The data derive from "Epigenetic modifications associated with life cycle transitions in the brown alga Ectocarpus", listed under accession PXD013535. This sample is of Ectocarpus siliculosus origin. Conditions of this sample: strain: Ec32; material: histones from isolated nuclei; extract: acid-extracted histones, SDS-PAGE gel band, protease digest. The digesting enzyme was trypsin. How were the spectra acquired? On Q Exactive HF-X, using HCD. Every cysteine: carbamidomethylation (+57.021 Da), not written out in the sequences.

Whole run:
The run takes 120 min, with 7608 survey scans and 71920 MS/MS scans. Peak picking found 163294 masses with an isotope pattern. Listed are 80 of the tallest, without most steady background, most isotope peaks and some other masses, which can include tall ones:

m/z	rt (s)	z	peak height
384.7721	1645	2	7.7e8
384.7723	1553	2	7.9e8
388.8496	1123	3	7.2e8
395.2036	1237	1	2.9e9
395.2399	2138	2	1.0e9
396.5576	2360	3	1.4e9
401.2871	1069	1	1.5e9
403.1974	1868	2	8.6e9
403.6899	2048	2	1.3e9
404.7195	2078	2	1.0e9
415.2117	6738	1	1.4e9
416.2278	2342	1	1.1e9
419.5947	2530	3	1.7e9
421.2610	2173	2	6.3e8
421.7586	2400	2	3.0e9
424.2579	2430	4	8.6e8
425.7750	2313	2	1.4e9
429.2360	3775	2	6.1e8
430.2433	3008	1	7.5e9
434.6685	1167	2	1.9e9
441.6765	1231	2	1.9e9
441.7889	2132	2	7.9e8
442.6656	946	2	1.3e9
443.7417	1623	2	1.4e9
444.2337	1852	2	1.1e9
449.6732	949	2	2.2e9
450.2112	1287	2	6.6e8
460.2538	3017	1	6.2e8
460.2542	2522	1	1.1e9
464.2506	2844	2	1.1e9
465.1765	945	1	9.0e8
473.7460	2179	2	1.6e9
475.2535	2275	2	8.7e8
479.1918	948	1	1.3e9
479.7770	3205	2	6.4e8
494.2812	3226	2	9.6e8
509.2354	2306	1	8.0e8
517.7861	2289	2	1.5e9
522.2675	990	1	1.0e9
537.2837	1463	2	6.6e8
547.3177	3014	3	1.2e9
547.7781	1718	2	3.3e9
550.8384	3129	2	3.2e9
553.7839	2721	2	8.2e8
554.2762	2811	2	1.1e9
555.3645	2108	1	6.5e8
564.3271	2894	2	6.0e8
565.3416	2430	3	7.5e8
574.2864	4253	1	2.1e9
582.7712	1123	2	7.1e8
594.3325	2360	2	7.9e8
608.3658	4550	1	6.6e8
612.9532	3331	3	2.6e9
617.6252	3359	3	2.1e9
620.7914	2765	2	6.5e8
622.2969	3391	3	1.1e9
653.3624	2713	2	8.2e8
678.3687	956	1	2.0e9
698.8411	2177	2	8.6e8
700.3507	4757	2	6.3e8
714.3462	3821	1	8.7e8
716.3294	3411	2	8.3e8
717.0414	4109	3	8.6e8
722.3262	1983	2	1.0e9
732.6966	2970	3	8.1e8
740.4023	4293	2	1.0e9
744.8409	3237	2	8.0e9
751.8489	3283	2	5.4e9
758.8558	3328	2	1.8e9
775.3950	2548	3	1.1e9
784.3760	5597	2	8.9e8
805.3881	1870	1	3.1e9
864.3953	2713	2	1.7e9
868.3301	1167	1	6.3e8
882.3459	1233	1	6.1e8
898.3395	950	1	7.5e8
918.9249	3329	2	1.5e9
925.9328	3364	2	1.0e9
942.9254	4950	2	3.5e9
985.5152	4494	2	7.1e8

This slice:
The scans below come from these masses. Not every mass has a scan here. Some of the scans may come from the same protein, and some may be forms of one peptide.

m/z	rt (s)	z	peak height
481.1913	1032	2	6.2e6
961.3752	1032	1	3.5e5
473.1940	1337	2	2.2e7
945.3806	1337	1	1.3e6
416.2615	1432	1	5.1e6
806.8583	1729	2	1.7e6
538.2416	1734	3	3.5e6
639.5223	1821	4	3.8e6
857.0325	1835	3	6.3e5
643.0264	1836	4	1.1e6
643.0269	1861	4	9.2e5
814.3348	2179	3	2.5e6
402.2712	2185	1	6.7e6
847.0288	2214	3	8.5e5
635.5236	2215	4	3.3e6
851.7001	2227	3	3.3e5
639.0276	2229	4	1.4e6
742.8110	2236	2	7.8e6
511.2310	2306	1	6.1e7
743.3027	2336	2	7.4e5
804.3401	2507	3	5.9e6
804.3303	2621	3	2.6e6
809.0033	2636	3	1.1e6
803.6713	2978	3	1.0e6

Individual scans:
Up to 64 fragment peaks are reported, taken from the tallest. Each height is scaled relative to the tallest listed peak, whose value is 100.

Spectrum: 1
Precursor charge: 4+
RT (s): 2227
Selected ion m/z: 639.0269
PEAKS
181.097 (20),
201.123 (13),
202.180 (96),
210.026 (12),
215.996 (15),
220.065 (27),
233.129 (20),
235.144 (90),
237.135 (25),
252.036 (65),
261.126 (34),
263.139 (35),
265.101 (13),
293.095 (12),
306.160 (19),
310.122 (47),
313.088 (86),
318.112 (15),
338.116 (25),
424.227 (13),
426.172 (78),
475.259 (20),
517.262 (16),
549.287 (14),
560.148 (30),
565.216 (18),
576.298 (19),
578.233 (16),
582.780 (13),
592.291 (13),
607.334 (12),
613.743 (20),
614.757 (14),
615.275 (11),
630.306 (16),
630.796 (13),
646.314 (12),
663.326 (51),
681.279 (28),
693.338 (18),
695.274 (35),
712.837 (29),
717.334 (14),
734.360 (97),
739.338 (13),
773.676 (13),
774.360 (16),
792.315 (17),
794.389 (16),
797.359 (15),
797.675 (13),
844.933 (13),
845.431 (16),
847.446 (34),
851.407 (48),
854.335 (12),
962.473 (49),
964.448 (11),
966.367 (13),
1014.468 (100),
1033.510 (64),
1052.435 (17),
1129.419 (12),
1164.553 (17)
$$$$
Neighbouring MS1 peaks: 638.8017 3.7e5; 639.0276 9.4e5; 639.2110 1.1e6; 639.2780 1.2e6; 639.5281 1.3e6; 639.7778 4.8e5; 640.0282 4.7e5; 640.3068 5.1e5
Matched peaks: [(549.287, "y4"), (663.326, "y5"), (734.360, "y6"), (847.446, "y7"), (424.227, "y7²⁺"), (962.473, "y8"), (1033.510, "y9"), (517.262, "y9²⁺"), (1164.553, "y10"), (582.780, "y10²⁺"), (712.837, "y12²⁺"), (1129.419, "b9"), (565.216, "b9²⁺"), (613.743, "b10²⁺"), (695.274, "b11²⁺"), (717.334, "y6-NH3"), (318.112, "int(MAD)"), (578.233, "int(PYMAD)")]
Suggested sequence: YCTNM[Oxidation]EK[Methyl]GDPYMADIANNCKK (0.99)
From: Photosystem II 11 kDa protein (PSB, D8LJ72)

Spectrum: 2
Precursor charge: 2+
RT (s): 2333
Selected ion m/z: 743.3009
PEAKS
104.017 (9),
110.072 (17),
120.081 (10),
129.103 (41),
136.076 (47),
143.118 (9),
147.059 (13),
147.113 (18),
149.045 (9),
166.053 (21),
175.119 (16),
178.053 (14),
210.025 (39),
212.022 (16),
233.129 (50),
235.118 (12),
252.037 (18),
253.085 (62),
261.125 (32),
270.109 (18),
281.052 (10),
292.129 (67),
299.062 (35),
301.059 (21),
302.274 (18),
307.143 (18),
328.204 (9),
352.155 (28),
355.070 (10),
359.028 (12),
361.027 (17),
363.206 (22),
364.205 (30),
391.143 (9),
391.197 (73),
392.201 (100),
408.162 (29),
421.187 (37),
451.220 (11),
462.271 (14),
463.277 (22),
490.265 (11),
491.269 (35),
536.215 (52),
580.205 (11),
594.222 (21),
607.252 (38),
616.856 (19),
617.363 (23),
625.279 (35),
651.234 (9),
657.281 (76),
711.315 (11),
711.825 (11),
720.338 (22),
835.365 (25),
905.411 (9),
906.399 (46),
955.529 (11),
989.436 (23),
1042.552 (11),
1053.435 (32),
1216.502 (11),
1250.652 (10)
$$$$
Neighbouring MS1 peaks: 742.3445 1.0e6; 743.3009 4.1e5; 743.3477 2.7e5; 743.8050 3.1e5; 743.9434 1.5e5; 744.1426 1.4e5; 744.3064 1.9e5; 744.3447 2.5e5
Matched peaks: [(147.113, "y1"), (307.143, "y2"), (421.187, "y3"), (536.215, "y4"), (607.252, "y5"), (720.338, "y6"), (835.365, "y7"), (906.399, "y8"), (1053.435, "y9"), (1216.502, "y10"), (657.281, "y11²⁺"), (270.109, "b3"), (580.205, "b5"), (129.103, "y1-H2O"), (352.155, "y6-NH3²⁺"), (989.436, "y9-CH4SO"), (625.279, "y11-CH4SO²⁺"), (408.162, "int(PYM[Oxidation])"), (594.222, "int(PYM[Oxidation]AD)"), (136.076, "imm. Y")]
Suggested sequence: GDPYM[Oxidation]ADIAN[Deamidated]NCK (0.98)
From: Photosystem II 11 kDa protein (PSB, D8LJ72)

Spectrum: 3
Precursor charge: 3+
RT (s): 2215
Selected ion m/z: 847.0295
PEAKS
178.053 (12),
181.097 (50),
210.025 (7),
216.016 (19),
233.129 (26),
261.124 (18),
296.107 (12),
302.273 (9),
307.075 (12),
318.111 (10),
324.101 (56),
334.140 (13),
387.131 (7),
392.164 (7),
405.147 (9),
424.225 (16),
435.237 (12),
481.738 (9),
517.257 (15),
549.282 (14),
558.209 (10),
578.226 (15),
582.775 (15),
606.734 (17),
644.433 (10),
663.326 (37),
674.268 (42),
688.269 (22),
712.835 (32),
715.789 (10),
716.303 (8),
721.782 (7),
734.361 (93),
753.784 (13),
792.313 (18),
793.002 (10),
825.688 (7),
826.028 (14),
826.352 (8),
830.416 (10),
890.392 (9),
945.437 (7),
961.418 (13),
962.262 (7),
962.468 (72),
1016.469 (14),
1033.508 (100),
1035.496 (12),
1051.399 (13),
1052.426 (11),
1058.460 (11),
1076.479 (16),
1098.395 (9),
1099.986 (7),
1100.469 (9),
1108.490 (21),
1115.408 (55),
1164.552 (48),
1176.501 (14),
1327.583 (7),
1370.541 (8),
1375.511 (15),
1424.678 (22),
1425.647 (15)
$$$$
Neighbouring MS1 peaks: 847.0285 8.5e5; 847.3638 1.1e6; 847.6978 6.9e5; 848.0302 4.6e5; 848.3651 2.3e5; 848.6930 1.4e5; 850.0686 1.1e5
Relative to scan 1, this peptide measures about 14.01 Da lighter. The peaks in common include that scan's y6, y7²⁺, y8, y9, y9²⁺, y10, y10²⁺ and y12²⁺. Shifted by that mass, divided by the ion's charge: that scan's b9 to 1115.408, b9²⁺ to 558.209, b10²⁺ to 606.734, b11²⁺ to 688.269.
Matched peaks: [(435.237, "y3"), (549.282, "y4"), (663.326, "y5"), (734.361, "y6"), (424.225, "y7²⁺"), (962.468, "y8"), (481.738, "y8²⁺"), (1033.508, "y9"), (517.257, "y9²⁺"), (1164.552, "y10"), (582.775, "y10²⁺"), (712.835, "y12²⁺"), (1108.490, "y19²⁺"), (324.101, "b2"), (1115.408, "b9"), (558.209, "b9²⁺"), (606.734, "b10²⁺"), (688.269, "b11²⁺"), (753.784, "b12²⁺"), (830.416, "y7-NH3"), (945.437, "y8-NH3"), (1099.986, "y19-NH3²⁺"), (1098.395, "b9-NH3"), (296.107, "a2"), (233.129, "int(PY-CO)"), (261.124, "int(PY)"), (318.111, "int(MAD)"), (392.164, "int(PYM)"), (578.226, "int(PYMAD)")]
Suggested sequence: YCTNM[Oxidation]EKGDPYMADIANNCKK (0.99)
From: Photosystem II 11 kDa protein (PSB, D8LJ72)

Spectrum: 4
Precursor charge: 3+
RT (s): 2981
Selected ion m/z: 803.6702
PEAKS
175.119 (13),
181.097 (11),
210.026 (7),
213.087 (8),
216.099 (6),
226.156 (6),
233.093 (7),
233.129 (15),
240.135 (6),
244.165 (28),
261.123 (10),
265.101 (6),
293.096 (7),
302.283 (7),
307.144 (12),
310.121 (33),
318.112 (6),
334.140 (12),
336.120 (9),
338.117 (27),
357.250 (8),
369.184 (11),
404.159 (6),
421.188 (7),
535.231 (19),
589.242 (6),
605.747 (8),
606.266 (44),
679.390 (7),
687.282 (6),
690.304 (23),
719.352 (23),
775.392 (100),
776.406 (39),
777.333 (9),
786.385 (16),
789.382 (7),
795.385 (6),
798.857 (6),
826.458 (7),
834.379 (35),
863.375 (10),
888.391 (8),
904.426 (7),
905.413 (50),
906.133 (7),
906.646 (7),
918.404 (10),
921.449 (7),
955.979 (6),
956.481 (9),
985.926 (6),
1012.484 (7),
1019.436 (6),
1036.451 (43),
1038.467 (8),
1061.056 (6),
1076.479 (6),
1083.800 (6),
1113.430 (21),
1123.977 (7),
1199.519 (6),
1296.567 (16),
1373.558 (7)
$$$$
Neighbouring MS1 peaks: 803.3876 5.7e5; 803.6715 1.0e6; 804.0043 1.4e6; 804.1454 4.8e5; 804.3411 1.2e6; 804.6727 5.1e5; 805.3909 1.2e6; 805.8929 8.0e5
Matched peaks: [(307.144, "y2"), (421.188, "y3"), (535.231, "y4"), (606.266, "y5"), (719.352, "y6"), (834.379, "y7"), (905.413, "y8"), (1036.451, "y9"), (1199.519, "y10"), (1296.567, "y11"), (1113.430, "b9"), (605.747, "b10²⁺"), (1373.558, "b11"), (687.282, "b11²⁺"), (404.159, "y3-NH3"), (589.242, "y5-NH3"), (888.391, "y8-NH3"), (1019.436, "y9-NH3"), (985.926, "b17-H2O²⁺"), (318.112, "int(MAD)")]
Suggested sequence: YCTNMEK[Methyl]GDPYMADIANNCK (0.98)
From: Photosystem II 11 kDa protein (PSB, D8LJ72)

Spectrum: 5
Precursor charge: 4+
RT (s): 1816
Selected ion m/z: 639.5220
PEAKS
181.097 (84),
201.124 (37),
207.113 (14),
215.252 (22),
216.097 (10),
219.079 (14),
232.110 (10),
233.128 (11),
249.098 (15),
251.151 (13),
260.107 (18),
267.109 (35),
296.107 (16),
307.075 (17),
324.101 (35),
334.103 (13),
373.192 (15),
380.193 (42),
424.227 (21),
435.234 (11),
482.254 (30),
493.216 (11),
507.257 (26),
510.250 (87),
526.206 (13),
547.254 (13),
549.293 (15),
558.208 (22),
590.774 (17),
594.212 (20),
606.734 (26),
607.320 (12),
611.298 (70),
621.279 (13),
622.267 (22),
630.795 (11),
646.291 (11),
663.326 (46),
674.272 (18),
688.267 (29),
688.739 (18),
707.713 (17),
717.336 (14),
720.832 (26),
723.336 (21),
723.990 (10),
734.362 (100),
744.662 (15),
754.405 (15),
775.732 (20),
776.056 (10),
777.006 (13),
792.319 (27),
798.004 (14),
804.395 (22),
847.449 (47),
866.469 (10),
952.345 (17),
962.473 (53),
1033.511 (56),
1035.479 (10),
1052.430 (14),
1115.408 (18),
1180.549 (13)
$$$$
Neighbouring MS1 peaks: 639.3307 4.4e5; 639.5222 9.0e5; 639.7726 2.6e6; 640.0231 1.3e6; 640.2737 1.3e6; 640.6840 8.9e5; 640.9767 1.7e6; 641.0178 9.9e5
Against scan 3, this peptide measures about 15.99 Da heavier. The peaks in common include that scan's b10²⁺, b11²⁺, y3, y5, y6, y7²⁺, y8 and y9. Shifted by that mass, divided by the ion's charge: scan 3's y10 to 1180.549, y10²⁺ to 590.774, y12²⁺ to 720.832.
Matched peaks: [(435.234, "y3"), (663.326, "y5"), (734.362, "y6"), (847.449, "y7"), (424.227, "y7²⁺"), (962.473, "y8"), (1033.511, "y9"), (1180.549, "y10"), (590.774, "y10²⁺"), (720.832, "y12²⁺"), (744.662, "y19³⁺"), (798.004, "y20³⁺"), (324.101, "b2"), (1115.408, "b9"), (558.208, "b9²⁺"), (606.734, "b10²⁺"), (688.267, "b11²⁺"), (646.291, "y5-NH3"), (717.336, "y6-NH3"), (296.107, "a2")]
Suggested sequence: YCTNM[Oxidation]EKGDPYM[Oxidation]ADIANNCKK (0.99)
From: Photosystem II 11 kDa protein (PSB, D8LJ72)

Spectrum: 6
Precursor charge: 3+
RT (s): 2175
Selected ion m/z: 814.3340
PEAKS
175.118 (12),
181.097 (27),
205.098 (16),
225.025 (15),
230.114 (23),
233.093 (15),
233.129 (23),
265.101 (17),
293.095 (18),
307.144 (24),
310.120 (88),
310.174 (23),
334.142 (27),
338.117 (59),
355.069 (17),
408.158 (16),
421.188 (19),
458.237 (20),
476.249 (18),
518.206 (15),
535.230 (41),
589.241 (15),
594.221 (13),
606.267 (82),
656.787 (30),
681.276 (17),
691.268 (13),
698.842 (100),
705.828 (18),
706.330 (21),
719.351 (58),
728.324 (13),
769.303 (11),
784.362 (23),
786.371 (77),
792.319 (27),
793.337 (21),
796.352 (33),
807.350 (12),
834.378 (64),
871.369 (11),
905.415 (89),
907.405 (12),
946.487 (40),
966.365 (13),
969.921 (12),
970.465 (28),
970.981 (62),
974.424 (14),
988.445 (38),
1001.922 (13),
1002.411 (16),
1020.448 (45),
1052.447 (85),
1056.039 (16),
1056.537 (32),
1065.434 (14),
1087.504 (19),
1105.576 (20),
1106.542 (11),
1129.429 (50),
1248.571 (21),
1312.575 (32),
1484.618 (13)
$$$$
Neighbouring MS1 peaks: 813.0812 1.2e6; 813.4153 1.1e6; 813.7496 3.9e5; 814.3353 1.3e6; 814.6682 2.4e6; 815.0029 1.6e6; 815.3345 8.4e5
Compared with scan 4, this peptide measures about 31.99 Da heavier. The peaks in common include scan 4's y2, y3, y4, y5, y6, y7 and y8.
Matched peaks: [(307.144, "y2"), (421.188, "y3"), (535.230, "y4"), (606.267, "y5"), (719.351, "y6"), (834.378, "y7"), (905.415, "y8"), (1052.447, "y9"), (1312.575, "y11"), (656.787, "y11²⁺"), (1484.618, "y13"), (1129.429, "b9"), (518.206, "y4-NH3"), (589.241, "y5-NH3"), (1248.571, "y11-CH4SO"), (1065.434, "b9-CH4SO"), (408.158, "int(PYM[Oxidation])"), (594.221, "int(PYM[Oxidation]AD)")]
Suggested sequence: YCTNM[Oxidation]EK[Methyl]GDPYM[Oxidation]ADIANNCK (0.99)
From: Photosystem II 11 kDa protein (PSB, D8LJ72)

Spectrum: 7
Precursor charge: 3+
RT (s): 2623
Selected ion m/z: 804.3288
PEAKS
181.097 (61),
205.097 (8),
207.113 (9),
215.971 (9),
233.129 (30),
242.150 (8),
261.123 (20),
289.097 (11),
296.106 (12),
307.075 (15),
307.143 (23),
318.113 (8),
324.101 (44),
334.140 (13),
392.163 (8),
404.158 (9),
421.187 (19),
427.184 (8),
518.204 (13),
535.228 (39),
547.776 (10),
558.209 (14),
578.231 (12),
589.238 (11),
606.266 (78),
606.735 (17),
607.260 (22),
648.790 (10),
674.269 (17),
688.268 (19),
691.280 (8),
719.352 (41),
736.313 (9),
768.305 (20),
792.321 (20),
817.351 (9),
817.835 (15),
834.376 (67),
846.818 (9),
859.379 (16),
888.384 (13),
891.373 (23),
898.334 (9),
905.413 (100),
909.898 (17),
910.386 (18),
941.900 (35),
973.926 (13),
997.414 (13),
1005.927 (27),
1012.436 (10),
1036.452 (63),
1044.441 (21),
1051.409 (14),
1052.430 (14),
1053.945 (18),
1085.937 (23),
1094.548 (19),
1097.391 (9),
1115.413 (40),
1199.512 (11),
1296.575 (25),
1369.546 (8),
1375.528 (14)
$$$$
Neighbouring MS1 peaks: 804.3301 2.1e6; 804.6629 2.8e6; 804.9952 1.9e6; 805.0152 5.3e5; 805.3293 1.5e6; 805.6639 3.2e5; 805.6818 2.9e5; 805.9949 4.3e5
Compared with scan 6, the neutral mass is about 30.02 Da lighter. The peaks in common include scan 6's y2, y3, y4, y5, y6, y7 and y8.
Matched peaks: [(307.143, "y2"), (421.187, "y3"), (535.228, "y4"), (606.266, "y5"), (719.352, "y6"), (834.376, "y7"), (905.413, "y8"), (1036.452, "y9"), (1199.512, "y10"), (1296.575, "y11"), (648.790, "y11²⁺"), (1044.441, "y18²⁺"), (324.101, "b2"), (1115.413, "b9"), (558.209, "b9²⁺"), (606.735, "b10²⁺"), (1375.528, "b11"), (688.268, "b11²⁺"), (846.818, "b14²⁺"), (404.158, "y3-NH3"), (518.204, "y4-NH3"), (589.238, "y5-NH3"), (817.351, "y7-NH3"), (888.384, "y8-NH3"), (1051.409, "b9-CH4SO"), (1097.391, "b9-H2O"), (296.106, "a2"), (233.129, "int(PY-CO)"), (261.123, "int(PY)"), (318.113, "int(MAD)"), (392.163, "int(PYM)"), (578.231, "int(PYMAD)")]
Suggested sequence: YCTNM[Oxidation]EKGDPYMADIANNCK (0.99)
From: Photosystem II 11 kDa protein (PSB, D8LJ72)

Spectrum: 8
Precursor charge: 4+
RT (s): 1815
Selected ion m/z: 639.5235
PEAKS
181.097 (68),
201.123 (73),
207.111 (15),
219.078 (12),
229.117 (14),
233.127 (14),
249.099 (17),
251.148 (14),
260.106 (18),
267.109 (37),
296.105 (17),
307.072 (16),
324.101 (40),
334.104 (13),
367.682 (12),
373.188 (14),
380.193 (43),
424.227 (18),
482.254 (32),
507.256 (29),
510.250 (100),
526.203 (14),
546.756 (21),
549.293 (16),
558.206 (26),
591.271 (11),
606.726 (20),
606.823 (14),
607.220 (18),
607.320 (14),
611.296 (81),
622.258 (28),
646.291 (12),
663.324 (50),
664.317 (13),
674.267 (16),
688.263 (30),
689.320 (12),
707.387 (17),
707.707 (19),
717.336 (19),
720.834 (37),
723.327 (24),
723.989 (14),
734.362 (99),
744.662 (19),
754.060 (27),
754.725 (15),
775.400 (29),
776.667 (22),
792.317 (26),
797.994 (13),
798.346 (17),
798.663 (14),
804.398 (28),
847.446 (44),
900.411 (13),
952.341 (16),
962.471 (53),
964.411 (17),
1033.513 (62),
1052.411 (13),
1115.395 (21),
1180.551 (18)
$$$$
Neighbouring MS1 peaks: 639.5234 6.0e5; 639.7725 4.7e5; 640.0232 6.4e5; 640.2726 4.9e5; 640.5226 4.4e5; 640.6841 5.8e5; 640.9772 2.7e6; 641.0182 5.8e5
The same precursor as scan 5 and at about the same time. The peaks in common include that scan's y7, y7²⁺, y8, y9, y10, y12²⁺, y19³⁺ and y20³⁺.
Matched peaks: [(663.324, "y5"), (734.362, "y6"), (367.682, "y6²⁺"), (847.446, "y7"), (424.227, "y7²⁺"), (962.471, "y8"), (1033.513, "y9"), (1180.551, "y10"), (720.834, "y12²⁺"), (744.662, "y19³⁺"), (797.994, "y20³⁺"), (324.101, "b2"), (1115.395, "b9"), (558.206, "b9²⁺"), (606.726, "b10²⁺"), (688.263, "b11²⁺"), (646.291, "y5-NH3"), (717.336, "y6-NH3"), (798.346, "y14-NH3²⁺"), (1052.411, "b18-NH3²⁺"), (296.105, "a2"), (334.104, "int(M[Oxidation]AD)")]
Suggested sequence: YCTNM[Oxidation]EKGDPYM[Oxidation]ADIANNCKK (0.99)
From: Photosystem II 11 kDa protein (PSB, D8LJ72)

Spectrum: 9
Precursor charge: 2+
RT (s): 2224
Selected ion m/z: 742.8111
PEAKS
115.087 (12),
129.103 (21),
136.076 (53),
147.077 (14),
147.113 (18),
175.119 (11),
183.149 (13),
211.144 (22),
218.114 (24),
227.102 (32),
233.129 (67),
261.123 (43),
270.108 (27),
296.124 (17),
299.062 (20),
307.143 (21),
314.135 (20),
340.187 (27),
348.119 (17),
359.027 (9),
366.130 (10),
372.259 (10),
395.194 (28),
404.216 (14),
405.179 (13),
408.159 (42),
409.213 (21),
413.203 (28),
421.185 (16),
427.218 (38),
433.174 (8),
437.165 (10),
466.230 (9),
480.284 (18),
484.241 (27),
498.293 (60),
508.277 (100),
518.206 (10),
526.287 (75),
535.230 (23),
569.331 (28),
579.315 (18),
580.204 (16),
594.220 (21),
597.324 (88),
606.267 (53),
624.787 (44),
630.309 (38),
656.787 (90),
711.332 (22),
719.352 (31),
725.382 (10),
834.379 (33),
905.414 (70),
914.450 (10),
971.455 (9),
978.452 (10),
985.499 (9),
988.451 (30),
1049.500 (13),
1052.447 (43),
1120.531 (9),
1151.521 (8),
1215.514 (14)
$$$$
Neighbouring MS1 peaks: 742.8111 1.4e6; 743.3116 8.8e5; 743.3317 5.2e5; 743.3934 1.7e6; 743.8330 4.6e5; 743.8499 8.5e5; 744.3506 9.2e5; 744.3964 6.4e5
Compared with scan 2, this peptide measures about 0.98 Da lighter. Shared peaks include scan 2's b3, b5, y1, y2 and y3. Moved by the same mass: that scan's y4 to 535.230, y5 to 606.267, y6 to 719.352, y7 to 834.379, y8 to 905.414.
Matched peaks: [(147.113, "y1"), (307.143, "y2"), (421.185, "y3"), (535.230, "y4"), (606.267, "y5"), (719.352, "y6"), (834.379, "y7"), (905.414, "y8"), (1052.447, "y9"), (1215.514, "y10"), (656.787, "y11²⁺"), (270.108, "b3"), (433.174, "b4"), (580.204, "b5"), (129.103, "y1-H2O"), (518.206, "y4-NH3"), (988.451, "y9-CH4SO"), (1151.521, "y10-CH4SO"), (624.787, "y11-CH4SO²⁺"), (405.179, "a4"), (408.159, "int(PYM[Oxidation])"), (594.220, "int(PYM[Oxidation]AD)"), (136.076, "imm. Y")]
Suggested sequence: GDPYM[Oxidation]ADIANNCK (0.99)
From: Photosystem II 11 kDa protein (PSB, D8LJ72)
Looks chimeric with: DSYAAYM[Oxidation]KYTEK [z=2] - b3 366.130, b4 437.165, y8 1049.500, y9 1120.531

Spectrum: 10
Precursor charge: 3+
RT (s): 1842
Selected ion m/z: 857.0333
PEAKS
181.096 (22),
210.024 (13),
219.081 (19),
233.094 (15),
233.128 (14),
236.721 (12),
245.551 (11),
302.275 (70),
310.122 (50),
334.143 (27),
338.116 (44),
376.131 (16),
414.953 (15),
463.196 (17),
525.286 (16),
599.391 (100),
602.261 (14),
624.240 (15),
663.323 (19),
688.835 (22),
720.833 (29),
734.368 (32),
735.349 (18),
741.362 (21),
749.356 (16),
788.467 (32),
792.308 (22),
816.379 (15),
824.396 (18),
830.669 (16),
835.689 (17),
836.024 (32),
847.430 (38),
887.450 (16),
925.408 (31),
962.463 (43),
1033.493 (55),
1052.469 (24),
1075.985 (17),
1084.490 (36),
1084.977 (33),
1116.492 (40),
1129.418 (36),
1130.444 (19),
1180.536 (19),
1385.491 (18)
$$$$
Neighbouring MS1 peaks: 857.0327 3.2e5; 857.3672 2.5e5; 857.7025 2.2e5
Compared with scan 1, this peptide measures about 16.00 Da heavier. The peaks in common include that scan's b9, y5, y6, y7, y8 and y9. Moved by the same mass, divided by the ion's charge: that scan's y10 to 1180.536, y12²⁺ to 720.833.
Matched peaks: [(663.323, "y5"), (734.368, "y6"), (847.430, "y7"), (962.463, "y8"), (1033.493, "y9"), (1180.536, "y10"), (720.833, "y12²⁺"), (1129.418, "b9"), (835.689, "p-CH4SO³⁺"), (836.024, "p-CH4SO³⁺ iso1")]
Suggested sequence: YCTNM[Oxidation]EK[Methyl]GDPYM[Oxidation]ADIANNCKK (0.90)
From: Photosystem II 11 kDa protein (PSB, D8LJ72)

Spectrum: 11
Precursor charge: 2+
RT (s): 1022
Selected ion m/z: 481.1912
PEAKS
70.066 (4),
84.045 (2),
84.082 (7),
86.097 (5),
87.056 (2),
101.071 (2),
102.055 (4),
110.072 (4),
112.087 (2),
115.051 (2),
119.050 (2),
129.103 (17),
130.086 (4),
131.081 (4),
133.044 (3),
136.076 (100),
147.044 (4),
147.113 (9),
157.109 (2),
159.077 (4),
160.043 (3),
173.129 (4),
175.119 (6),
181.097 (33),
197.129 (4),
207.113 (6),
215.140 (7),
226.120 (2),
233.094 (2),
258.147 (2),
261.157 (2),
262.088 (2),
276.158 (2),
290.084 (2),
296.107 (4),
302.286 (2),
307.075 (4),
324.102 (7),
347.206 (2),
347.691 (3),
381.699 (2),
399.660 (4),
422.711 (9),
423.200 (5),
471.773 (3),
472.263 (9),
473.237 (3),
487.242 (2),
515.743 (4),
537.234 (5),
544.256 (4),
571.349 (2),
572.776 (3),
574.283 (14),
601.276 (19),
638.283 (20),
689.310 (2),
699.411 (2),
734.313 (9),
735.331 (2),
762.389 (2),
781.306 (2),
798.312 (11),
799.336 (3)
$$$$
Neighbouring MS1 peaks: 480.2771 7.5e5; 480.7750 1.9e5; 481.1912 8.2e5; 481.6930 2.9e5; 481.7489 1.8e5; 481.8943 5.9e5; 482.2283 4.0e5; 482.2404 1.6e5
Matched peaks: [(147.113, "y1"), (276.158, "y2"), (537.234, "y4"), (638.283, "y5"), (798.312, "y6"), (399.660, "y6²⁺"), (324.102, "b2"), (129.103, "y1-H2O"), (130.086, "y1-NH3"), (258.147, "y2-H2O"), (473.237, "y4-CH4SO"), (574.283, "y5-CH4SO"), (734.313, "y6-CH4SO"), (296.107, "a2"), (84.045, "imm. E-H2O"), (84.082, "imm. K-NH3"), (87.056, "imm. N"), (102.055, "imm. E"), (133.044, "imm. C(cam)"), (136.076, "imm. Y")]
Suggested sequence: YCTNM[Oxidation]EK (0.99)
From: Photosystem II 11 kDa protein (PSB, D8LJ72)

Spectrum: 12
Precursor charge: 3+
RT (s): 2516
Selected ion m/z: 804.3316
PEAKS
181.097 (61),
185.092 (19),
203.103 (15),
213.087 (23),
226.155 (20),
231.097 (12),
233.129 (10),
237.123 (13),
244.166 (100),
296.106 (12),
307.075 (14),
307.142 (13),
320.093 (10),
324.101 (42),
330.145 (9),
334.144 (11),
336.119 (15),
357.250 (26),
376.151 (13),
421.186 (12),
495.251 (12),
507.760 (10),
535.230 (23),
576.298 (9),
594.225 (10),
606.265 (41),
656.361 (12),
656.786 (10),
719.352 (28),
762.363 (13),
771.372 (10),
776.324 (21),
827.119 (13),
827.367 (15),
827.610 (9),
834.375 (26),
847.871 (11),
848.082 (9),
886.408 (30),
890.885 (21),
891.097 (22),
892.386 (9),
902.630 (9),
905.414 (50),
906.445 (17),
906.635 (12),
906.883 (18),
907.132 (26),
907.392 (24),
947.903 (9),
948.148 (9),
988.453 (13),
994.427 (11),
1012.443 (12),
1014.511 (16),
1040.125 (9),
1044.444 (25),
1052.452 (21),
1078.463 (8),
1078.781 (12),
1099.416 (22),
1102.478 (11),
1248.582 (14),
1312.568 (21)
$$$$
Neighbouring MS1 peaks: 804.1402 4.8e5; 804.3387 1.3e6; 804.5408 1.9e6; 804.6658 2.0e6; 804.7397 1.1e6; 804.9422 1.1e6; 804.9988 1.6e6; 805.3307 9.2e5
The same precursor as scan 7, but 2 min earlier. A modification may sit on another residue here, which would move the fragments between the two sites. Shared peaks include scan 7's y2, y3, y4, y5, y6, y7, y8 and y18²⁺.
Matched peaks: [(307.142, "y2"), (421.186, "y3"), (535.230, "y4"), (606.265, "y5"), (719.352, "y6"), (834.375, "y7"), (905.414, "y8"), (1052.452, "y9"), (1312.568, "y11"), (656.786, "y11²⁺"), (1044.444, "y18²⁺"), (324.101, "b2"), (1099.416, "b9"), (988.453, "y9-CH4SO"), (1012.443, "y18-CH4SO²⁺"), (296.106, "a2"), (376.151, "int(DPY)"), (594.225, "int(PYM[Oxidation]AD)")]
Suggested sequence: YCTNMEKGDPYM[Oxidation]ADIANNCK (0.99)
From: Photosystem II 11 kDa protein (PSB, D8LJ72)

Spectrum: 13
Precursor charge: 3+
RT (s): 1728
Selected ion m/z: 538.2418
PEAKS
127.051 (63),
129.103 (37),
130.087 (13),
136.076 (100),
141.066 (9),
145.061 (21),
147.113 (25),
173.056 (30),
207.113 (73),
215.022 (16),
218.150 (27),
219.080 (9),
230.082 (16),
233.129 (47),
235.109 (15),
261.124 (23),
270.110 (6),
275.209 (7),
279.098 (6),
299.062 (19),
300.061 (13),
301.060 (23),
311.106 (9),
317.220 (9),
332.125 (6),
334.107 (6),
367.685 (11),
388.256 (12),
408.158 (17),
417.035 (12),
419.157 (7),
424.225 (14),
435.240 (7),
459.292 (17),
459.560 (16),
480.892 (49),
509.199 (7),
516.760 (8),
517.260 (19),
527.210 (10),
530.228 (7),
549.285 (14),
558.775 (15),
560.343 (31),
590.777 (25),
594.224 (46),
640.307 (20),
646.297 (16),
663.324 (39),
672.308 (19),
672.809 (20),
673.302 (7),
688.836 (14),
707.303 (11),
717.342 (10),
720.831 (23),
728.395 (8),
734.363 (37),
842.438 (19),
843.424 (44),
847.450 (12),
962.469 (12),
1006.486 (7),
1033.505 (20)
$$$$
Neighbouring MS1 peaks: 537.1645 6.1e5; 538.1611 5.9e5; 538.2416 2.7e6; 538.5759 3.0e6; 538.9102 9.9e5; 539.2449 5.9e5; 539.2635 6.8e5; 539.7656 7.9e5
Against scan 9, the neutral mass is about 128.10 Da heavier. Shared peaks include that scan's b3 and y1. Moved by the same mass: that scan's y2 to 435.240 (y3 here), y3 to 549.285 (y4 here), y4 to 663.324 (y5 here), y5 to 734.363 (y6 here), y6 to 847.450 (y7 here).
Matched peaks: [(147.113, "y1"), (275.209, "y2"), (435.240, "y3"), (549.285, "y4"), (663.324, "y5"), (734.363, "y6"), (367.685, "y6²⁺"), (847.450, "y7"), (424.225, "y7²⁺"), (962.469, "y8"), (1033.505, "y9"), (517.260, "y9²⁺"), (590.777, "y10²⁺"), (672.308, "y11²⁺"), (720.831, "y12²⁺"), (480.892, "y12³⁺"), (173.056, "b2"), (270.110, "b3"), (129.103, "y1-H2O"), (130.087, "y1-NH3"), (646.297, "y5-NH3"), (717.342, "y6-NH3"), (558.775, "y10-CH4SO²⁺"), (640.307, "y11-CH4SO²⁺"), (688.836, "y12-CH4SO²⁺"), (145.061, "a2"), (334.107, "int(M[Oxidation]AD)"), (408.158, "int(PYM[Oxidation])"), (594.224, "int(PYM[Oxidation]AD)"), (707.303, "int(PYM[Oxidation]ADI)"), (136.076, "imm. Y"), (672.809, "y11²⁺ iso1")]
Suggested sequence: GDPYM[Oxidation]ADIANNCKK (0.99)
From: Photosystem II 11 kDa protein (PSB, D8LJ72)

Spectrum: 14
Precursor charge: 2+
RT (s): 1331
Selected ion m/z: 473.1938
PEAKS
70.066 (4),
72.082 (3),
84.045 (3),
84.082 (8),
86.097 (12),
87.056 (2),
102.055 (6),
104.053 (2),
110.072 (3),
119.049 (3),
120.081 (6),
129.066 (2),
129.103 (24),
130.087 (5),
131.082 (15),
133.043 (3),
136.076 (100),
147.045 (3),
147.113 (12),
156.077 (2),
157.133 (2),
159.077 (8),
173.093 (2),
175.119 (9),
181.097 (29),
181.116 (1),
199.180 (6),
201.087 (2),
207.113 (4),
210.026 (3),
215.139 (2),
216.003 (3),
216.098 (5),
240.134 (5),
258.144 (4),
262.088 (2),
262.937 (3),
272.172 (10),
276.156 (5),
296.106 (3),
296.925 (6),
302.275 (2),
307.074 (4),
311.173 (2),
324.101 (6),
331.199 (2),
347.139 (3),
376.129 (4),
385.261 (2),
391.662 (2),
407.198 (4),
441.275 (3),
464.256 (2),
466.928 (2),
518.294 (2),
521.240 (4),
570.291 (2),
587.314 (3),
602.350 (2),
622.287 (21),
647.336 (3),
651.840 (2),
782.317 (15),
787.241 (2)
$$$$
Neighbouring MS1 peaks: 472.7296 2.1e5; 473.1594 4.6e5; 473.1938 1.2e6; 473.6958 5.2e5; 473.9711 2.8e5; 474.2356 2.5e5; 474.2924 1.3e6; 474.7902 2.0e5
Relative to scan 11, this peptide measures about 15.99 Da lighter. Recurring here: scan 11's b2, y1 and y2. Moved by the same mass, divided by the ion's charge: that scan's y4 to 521.240, y5 to 622.287, y6 to 782.317, y6²⁺ to 391.662.
Matched peaks: [(147.113, "y1"), (276.156, "y2"), (407.198, "y3"), (521.240, "y4"), (622.287, "y5"), (782.317, "y6"), (391.662, "y6²⁺"), (324.101, "b2"), (129.103, "y1-H2O"), (130.087, "y1-NH3"), (258.144, "y2-H2O"), (296.106, "a2"), (216.098, "int(TN)"), (262.088, "int(CT)"), (347.139, "int(TNM)"), (376.129, "int(CTN)"), (84.045, "imm. E-H2O"), (84.082, "imm. K-NH3"), (87.056, "imm. N"), (102.055, "imm. E"), (104.053, "imm. M"), (133.043, "imm. C(cam)"), (136.076, "imm. Y")]
Suggested sequence: YCTNMEK (0.99)
From: Photosystem II 11 kDa protein (PSB, D8LJ72)

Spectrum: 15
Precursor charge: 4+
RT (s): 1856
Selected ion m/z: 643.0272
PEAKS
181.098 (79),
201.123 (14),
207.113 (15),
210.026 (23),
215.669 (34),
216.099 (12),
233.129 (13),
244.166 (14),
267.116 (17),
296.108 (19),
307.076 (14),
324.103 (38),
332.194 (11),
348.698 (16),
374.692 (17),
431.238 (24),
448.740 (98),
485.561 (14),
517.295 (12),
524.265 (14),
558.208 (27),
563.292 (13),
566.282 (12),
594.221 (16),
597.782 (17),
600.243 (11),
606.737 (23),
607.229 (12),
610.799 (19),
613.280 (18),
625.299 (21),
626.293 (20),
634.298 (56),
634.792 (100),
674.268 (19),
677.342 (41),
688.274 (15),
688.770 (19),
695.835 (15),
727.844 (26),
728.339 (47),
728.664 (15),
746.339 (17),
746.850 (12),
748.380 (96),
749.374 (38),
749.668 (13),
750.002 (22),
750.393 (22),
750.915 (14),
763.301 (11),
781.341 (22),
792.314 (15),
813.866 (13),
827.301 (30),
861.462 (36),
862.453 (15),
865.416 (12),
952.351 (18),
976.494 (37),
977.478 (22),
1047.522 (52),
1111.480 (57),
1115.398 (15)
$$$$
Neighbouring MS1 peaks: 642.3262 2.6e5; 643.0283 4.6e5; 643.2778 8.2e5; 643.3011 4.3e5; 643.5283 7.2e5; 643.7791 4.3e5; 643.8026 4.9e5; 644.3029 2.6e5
Compared with scan 8, the neutral mass is about 14.01 Da heavier. Recurring here: scan 8's b2, b9, b9²⁺, b10²⁺ and b11²⁺. Moved by the same mass, divided by the ion's charge: scan 8's y5 to 677.342, y6 to 748.380, y6²⁺ to 374.692, y7 to 861.462, y7²⁺ to 431.238.
Matched peaks: [(563.292, "y4"), (677.342, "y5"), (748.380, "y6"), (374.692, "y6²⁺"), (861.462, "y7"), (431.238, "y7²⁺"), (976.494, "y8"), (1047.522, "y9"), (524.265, "y9²⁺"), (597.782, "y10²⁺"), (727.844, "y12²⁺"), (485.561, "y12³⁺"), (813.866, "y14²⁺"), (324.103, "b2"), (1115.398, "b9"), (558.208, "b9²⁺"), (606.737, "b10²⁺"), (688.274, "b11²⁺"), (296.108, "a2"), (594.221, "int(PYM[Oxidation]AD)"), (688.770, "b11²⁺ iso1")]
Suggested sequence: YCTNM[Oxidation]EKGDPYM[Oxidation]ADIANNCK[Methyl]K (0.90); or YCTNM[Oxidation]EKGDPYM[Oxidation]ADIANNCKK[Methyl] (0.10)
From: Photosystem II 11 kDa protein (PSB, D8LJ72)

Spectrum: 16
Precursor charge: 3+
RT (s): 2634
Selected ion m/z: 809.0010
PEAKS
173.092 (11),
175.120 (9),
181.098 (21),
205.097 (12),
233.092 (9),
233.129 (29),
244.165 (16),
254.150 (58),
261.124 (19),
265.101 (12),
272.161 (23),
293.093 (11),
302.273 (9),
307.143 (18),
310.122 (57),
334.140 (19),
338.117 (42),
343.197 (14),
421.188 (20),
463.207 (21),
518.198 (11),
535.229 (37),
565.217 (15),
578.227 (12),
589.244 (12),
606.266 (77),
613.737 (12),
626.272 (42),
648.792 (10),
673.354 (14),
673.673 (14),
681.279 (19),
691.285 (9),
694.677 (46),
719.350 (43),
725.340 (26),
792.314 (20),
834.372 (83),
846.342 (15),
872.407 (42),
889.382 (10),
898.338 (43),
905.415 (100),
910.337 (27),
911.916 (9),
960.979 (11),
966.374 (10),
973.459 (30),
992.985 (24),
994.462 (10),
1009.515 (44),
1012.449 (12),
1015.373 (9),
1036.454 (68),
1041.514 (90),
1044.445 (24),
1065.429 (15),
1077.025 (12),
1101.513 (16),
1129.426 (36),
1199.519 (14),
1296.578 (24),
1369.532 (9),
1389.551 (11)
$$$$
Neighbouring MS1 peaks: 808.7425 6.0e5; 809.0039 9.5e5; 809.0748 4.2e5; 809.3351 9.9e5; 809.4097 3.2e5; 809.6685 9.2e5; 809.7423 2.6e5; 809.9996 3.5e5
Compared with scan 6, this peptide measures about 16.00 Da lighter. Shared peaks include that scan's b9, y2, y3, y4, y5, y6, y7 and y8. Shifted by that mass, divided by the ion's charge: scan 6's y9 to 1036.454, y11 to 1296.578, y11²⁺ to 648.792.
Matched peaks: [(307.143, "y2"), (421.188, "y3"), (535.229, "y4"), (606.266, "y5"), (719.350, "y6"), (834.372, "y7"), (905.415, "y8"), (1036.454, "y9"), (1199.519, "y10"), (1296.578, "y11"), (648.792, "y11²⁺"), (1129.426, "b9"), (565.217, "b9²⁺"), (613.737, "b10²⁺"), (1389.551, "b11"), (518.198, "y4-NH3"), (589.244, "y5-NH3"), (1065.429, "b9-CH4SO"), (578.227, "int(PYMAD)")]
Suggested sequence: YCTNM[Oxidation]EK[Methyl]GDPYMADIANNCK (0.99)
From: Photosystem II 11 kDa protein (PSB, D8LJ72)

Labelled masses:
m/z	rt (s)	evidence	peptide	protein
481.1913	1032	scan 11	YCTNM[Oxidation]EK	PSB
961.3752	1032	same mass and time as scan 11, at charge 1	YCTNM[Oxidation]EK	PSB
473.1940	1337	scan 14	YCTNMEK	PSB
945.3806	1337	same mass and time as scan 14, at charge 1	YCTNMEK	PSB
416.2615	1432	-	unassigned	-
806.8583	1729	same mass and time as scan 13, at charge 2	GDPYM[Oxidation]ADIANNCKK	PSB
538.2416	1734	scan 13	GDPYM[Oxidation]ADIANNCKK	PSB
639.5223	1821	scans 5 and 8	YCTNM[Oxidation]EKGDPYM[Oxidation]ADIANNCKK	PSB
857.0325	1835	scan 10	YCTNM[Oxidation]EK[Methyl]GDPYM[Oxidation]ADIANNCKK	PSB
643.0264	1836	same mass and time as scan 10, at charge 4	YCTNM[Oxidation]EK[Methyl]GDPYM[Oxidation]ADIANNCKK	PSB
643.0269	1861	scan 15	YCTNM[Oxidation]EKGDPYM[Oxidation]ADIANNCK[Methyl]K (site uncertain)	PSB
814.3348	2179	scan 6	YCTNM[Oxidation]EK[Methyl]GDPYM[Oxidation]ADIANNCK	PSB
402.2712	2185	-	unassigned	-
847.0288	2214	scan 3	YCTNM[Oxidation]EKGDPYMADIANNCKK	PSB
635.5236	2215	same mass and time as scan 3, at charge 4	YCTNM[Oxidation]EKGDPYMADIANNCKK	PSB
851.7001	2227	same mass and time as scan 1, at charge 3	YCTNM[Oxidation]EK[Methyl]GDPYMADIANNCKK	PSB
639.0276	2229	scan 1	YCTNM[Oxidation]EK[Methyl]GDPYMADIANNCKK	PSB
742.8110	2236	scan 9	GDPYM[Oxidation]ADIANNCK	PSB
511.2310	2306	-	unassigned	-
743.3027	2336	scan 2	GDPYM[Oxidation]ADIAN[Deamidated]NCK	PSB
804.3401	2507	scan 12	YCTNMEKGDPYM[Oxidation]ADIANNCK	PSB
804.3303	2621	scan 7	YCTNM[Oxidation]EKGDPYMADIANNCK	PSB
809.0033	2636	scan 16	YCTNM[Oxidation]EK[Methyl]GDPYMADIANNCK	PSB
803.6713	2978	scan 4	YCTNMEK[Methyl]GDPYMADIANNCK	PSB

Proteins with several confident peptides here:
- Scans 1, 2, 3, 4, 5, 6, 7, 8, 9, 10, 11, 12, 13, 14, 15 and 16: 5 peptides of Photosystem II 11 kDa protein (PSB, D8LJ72). These scans cover residues 119-139 of its 206 residues.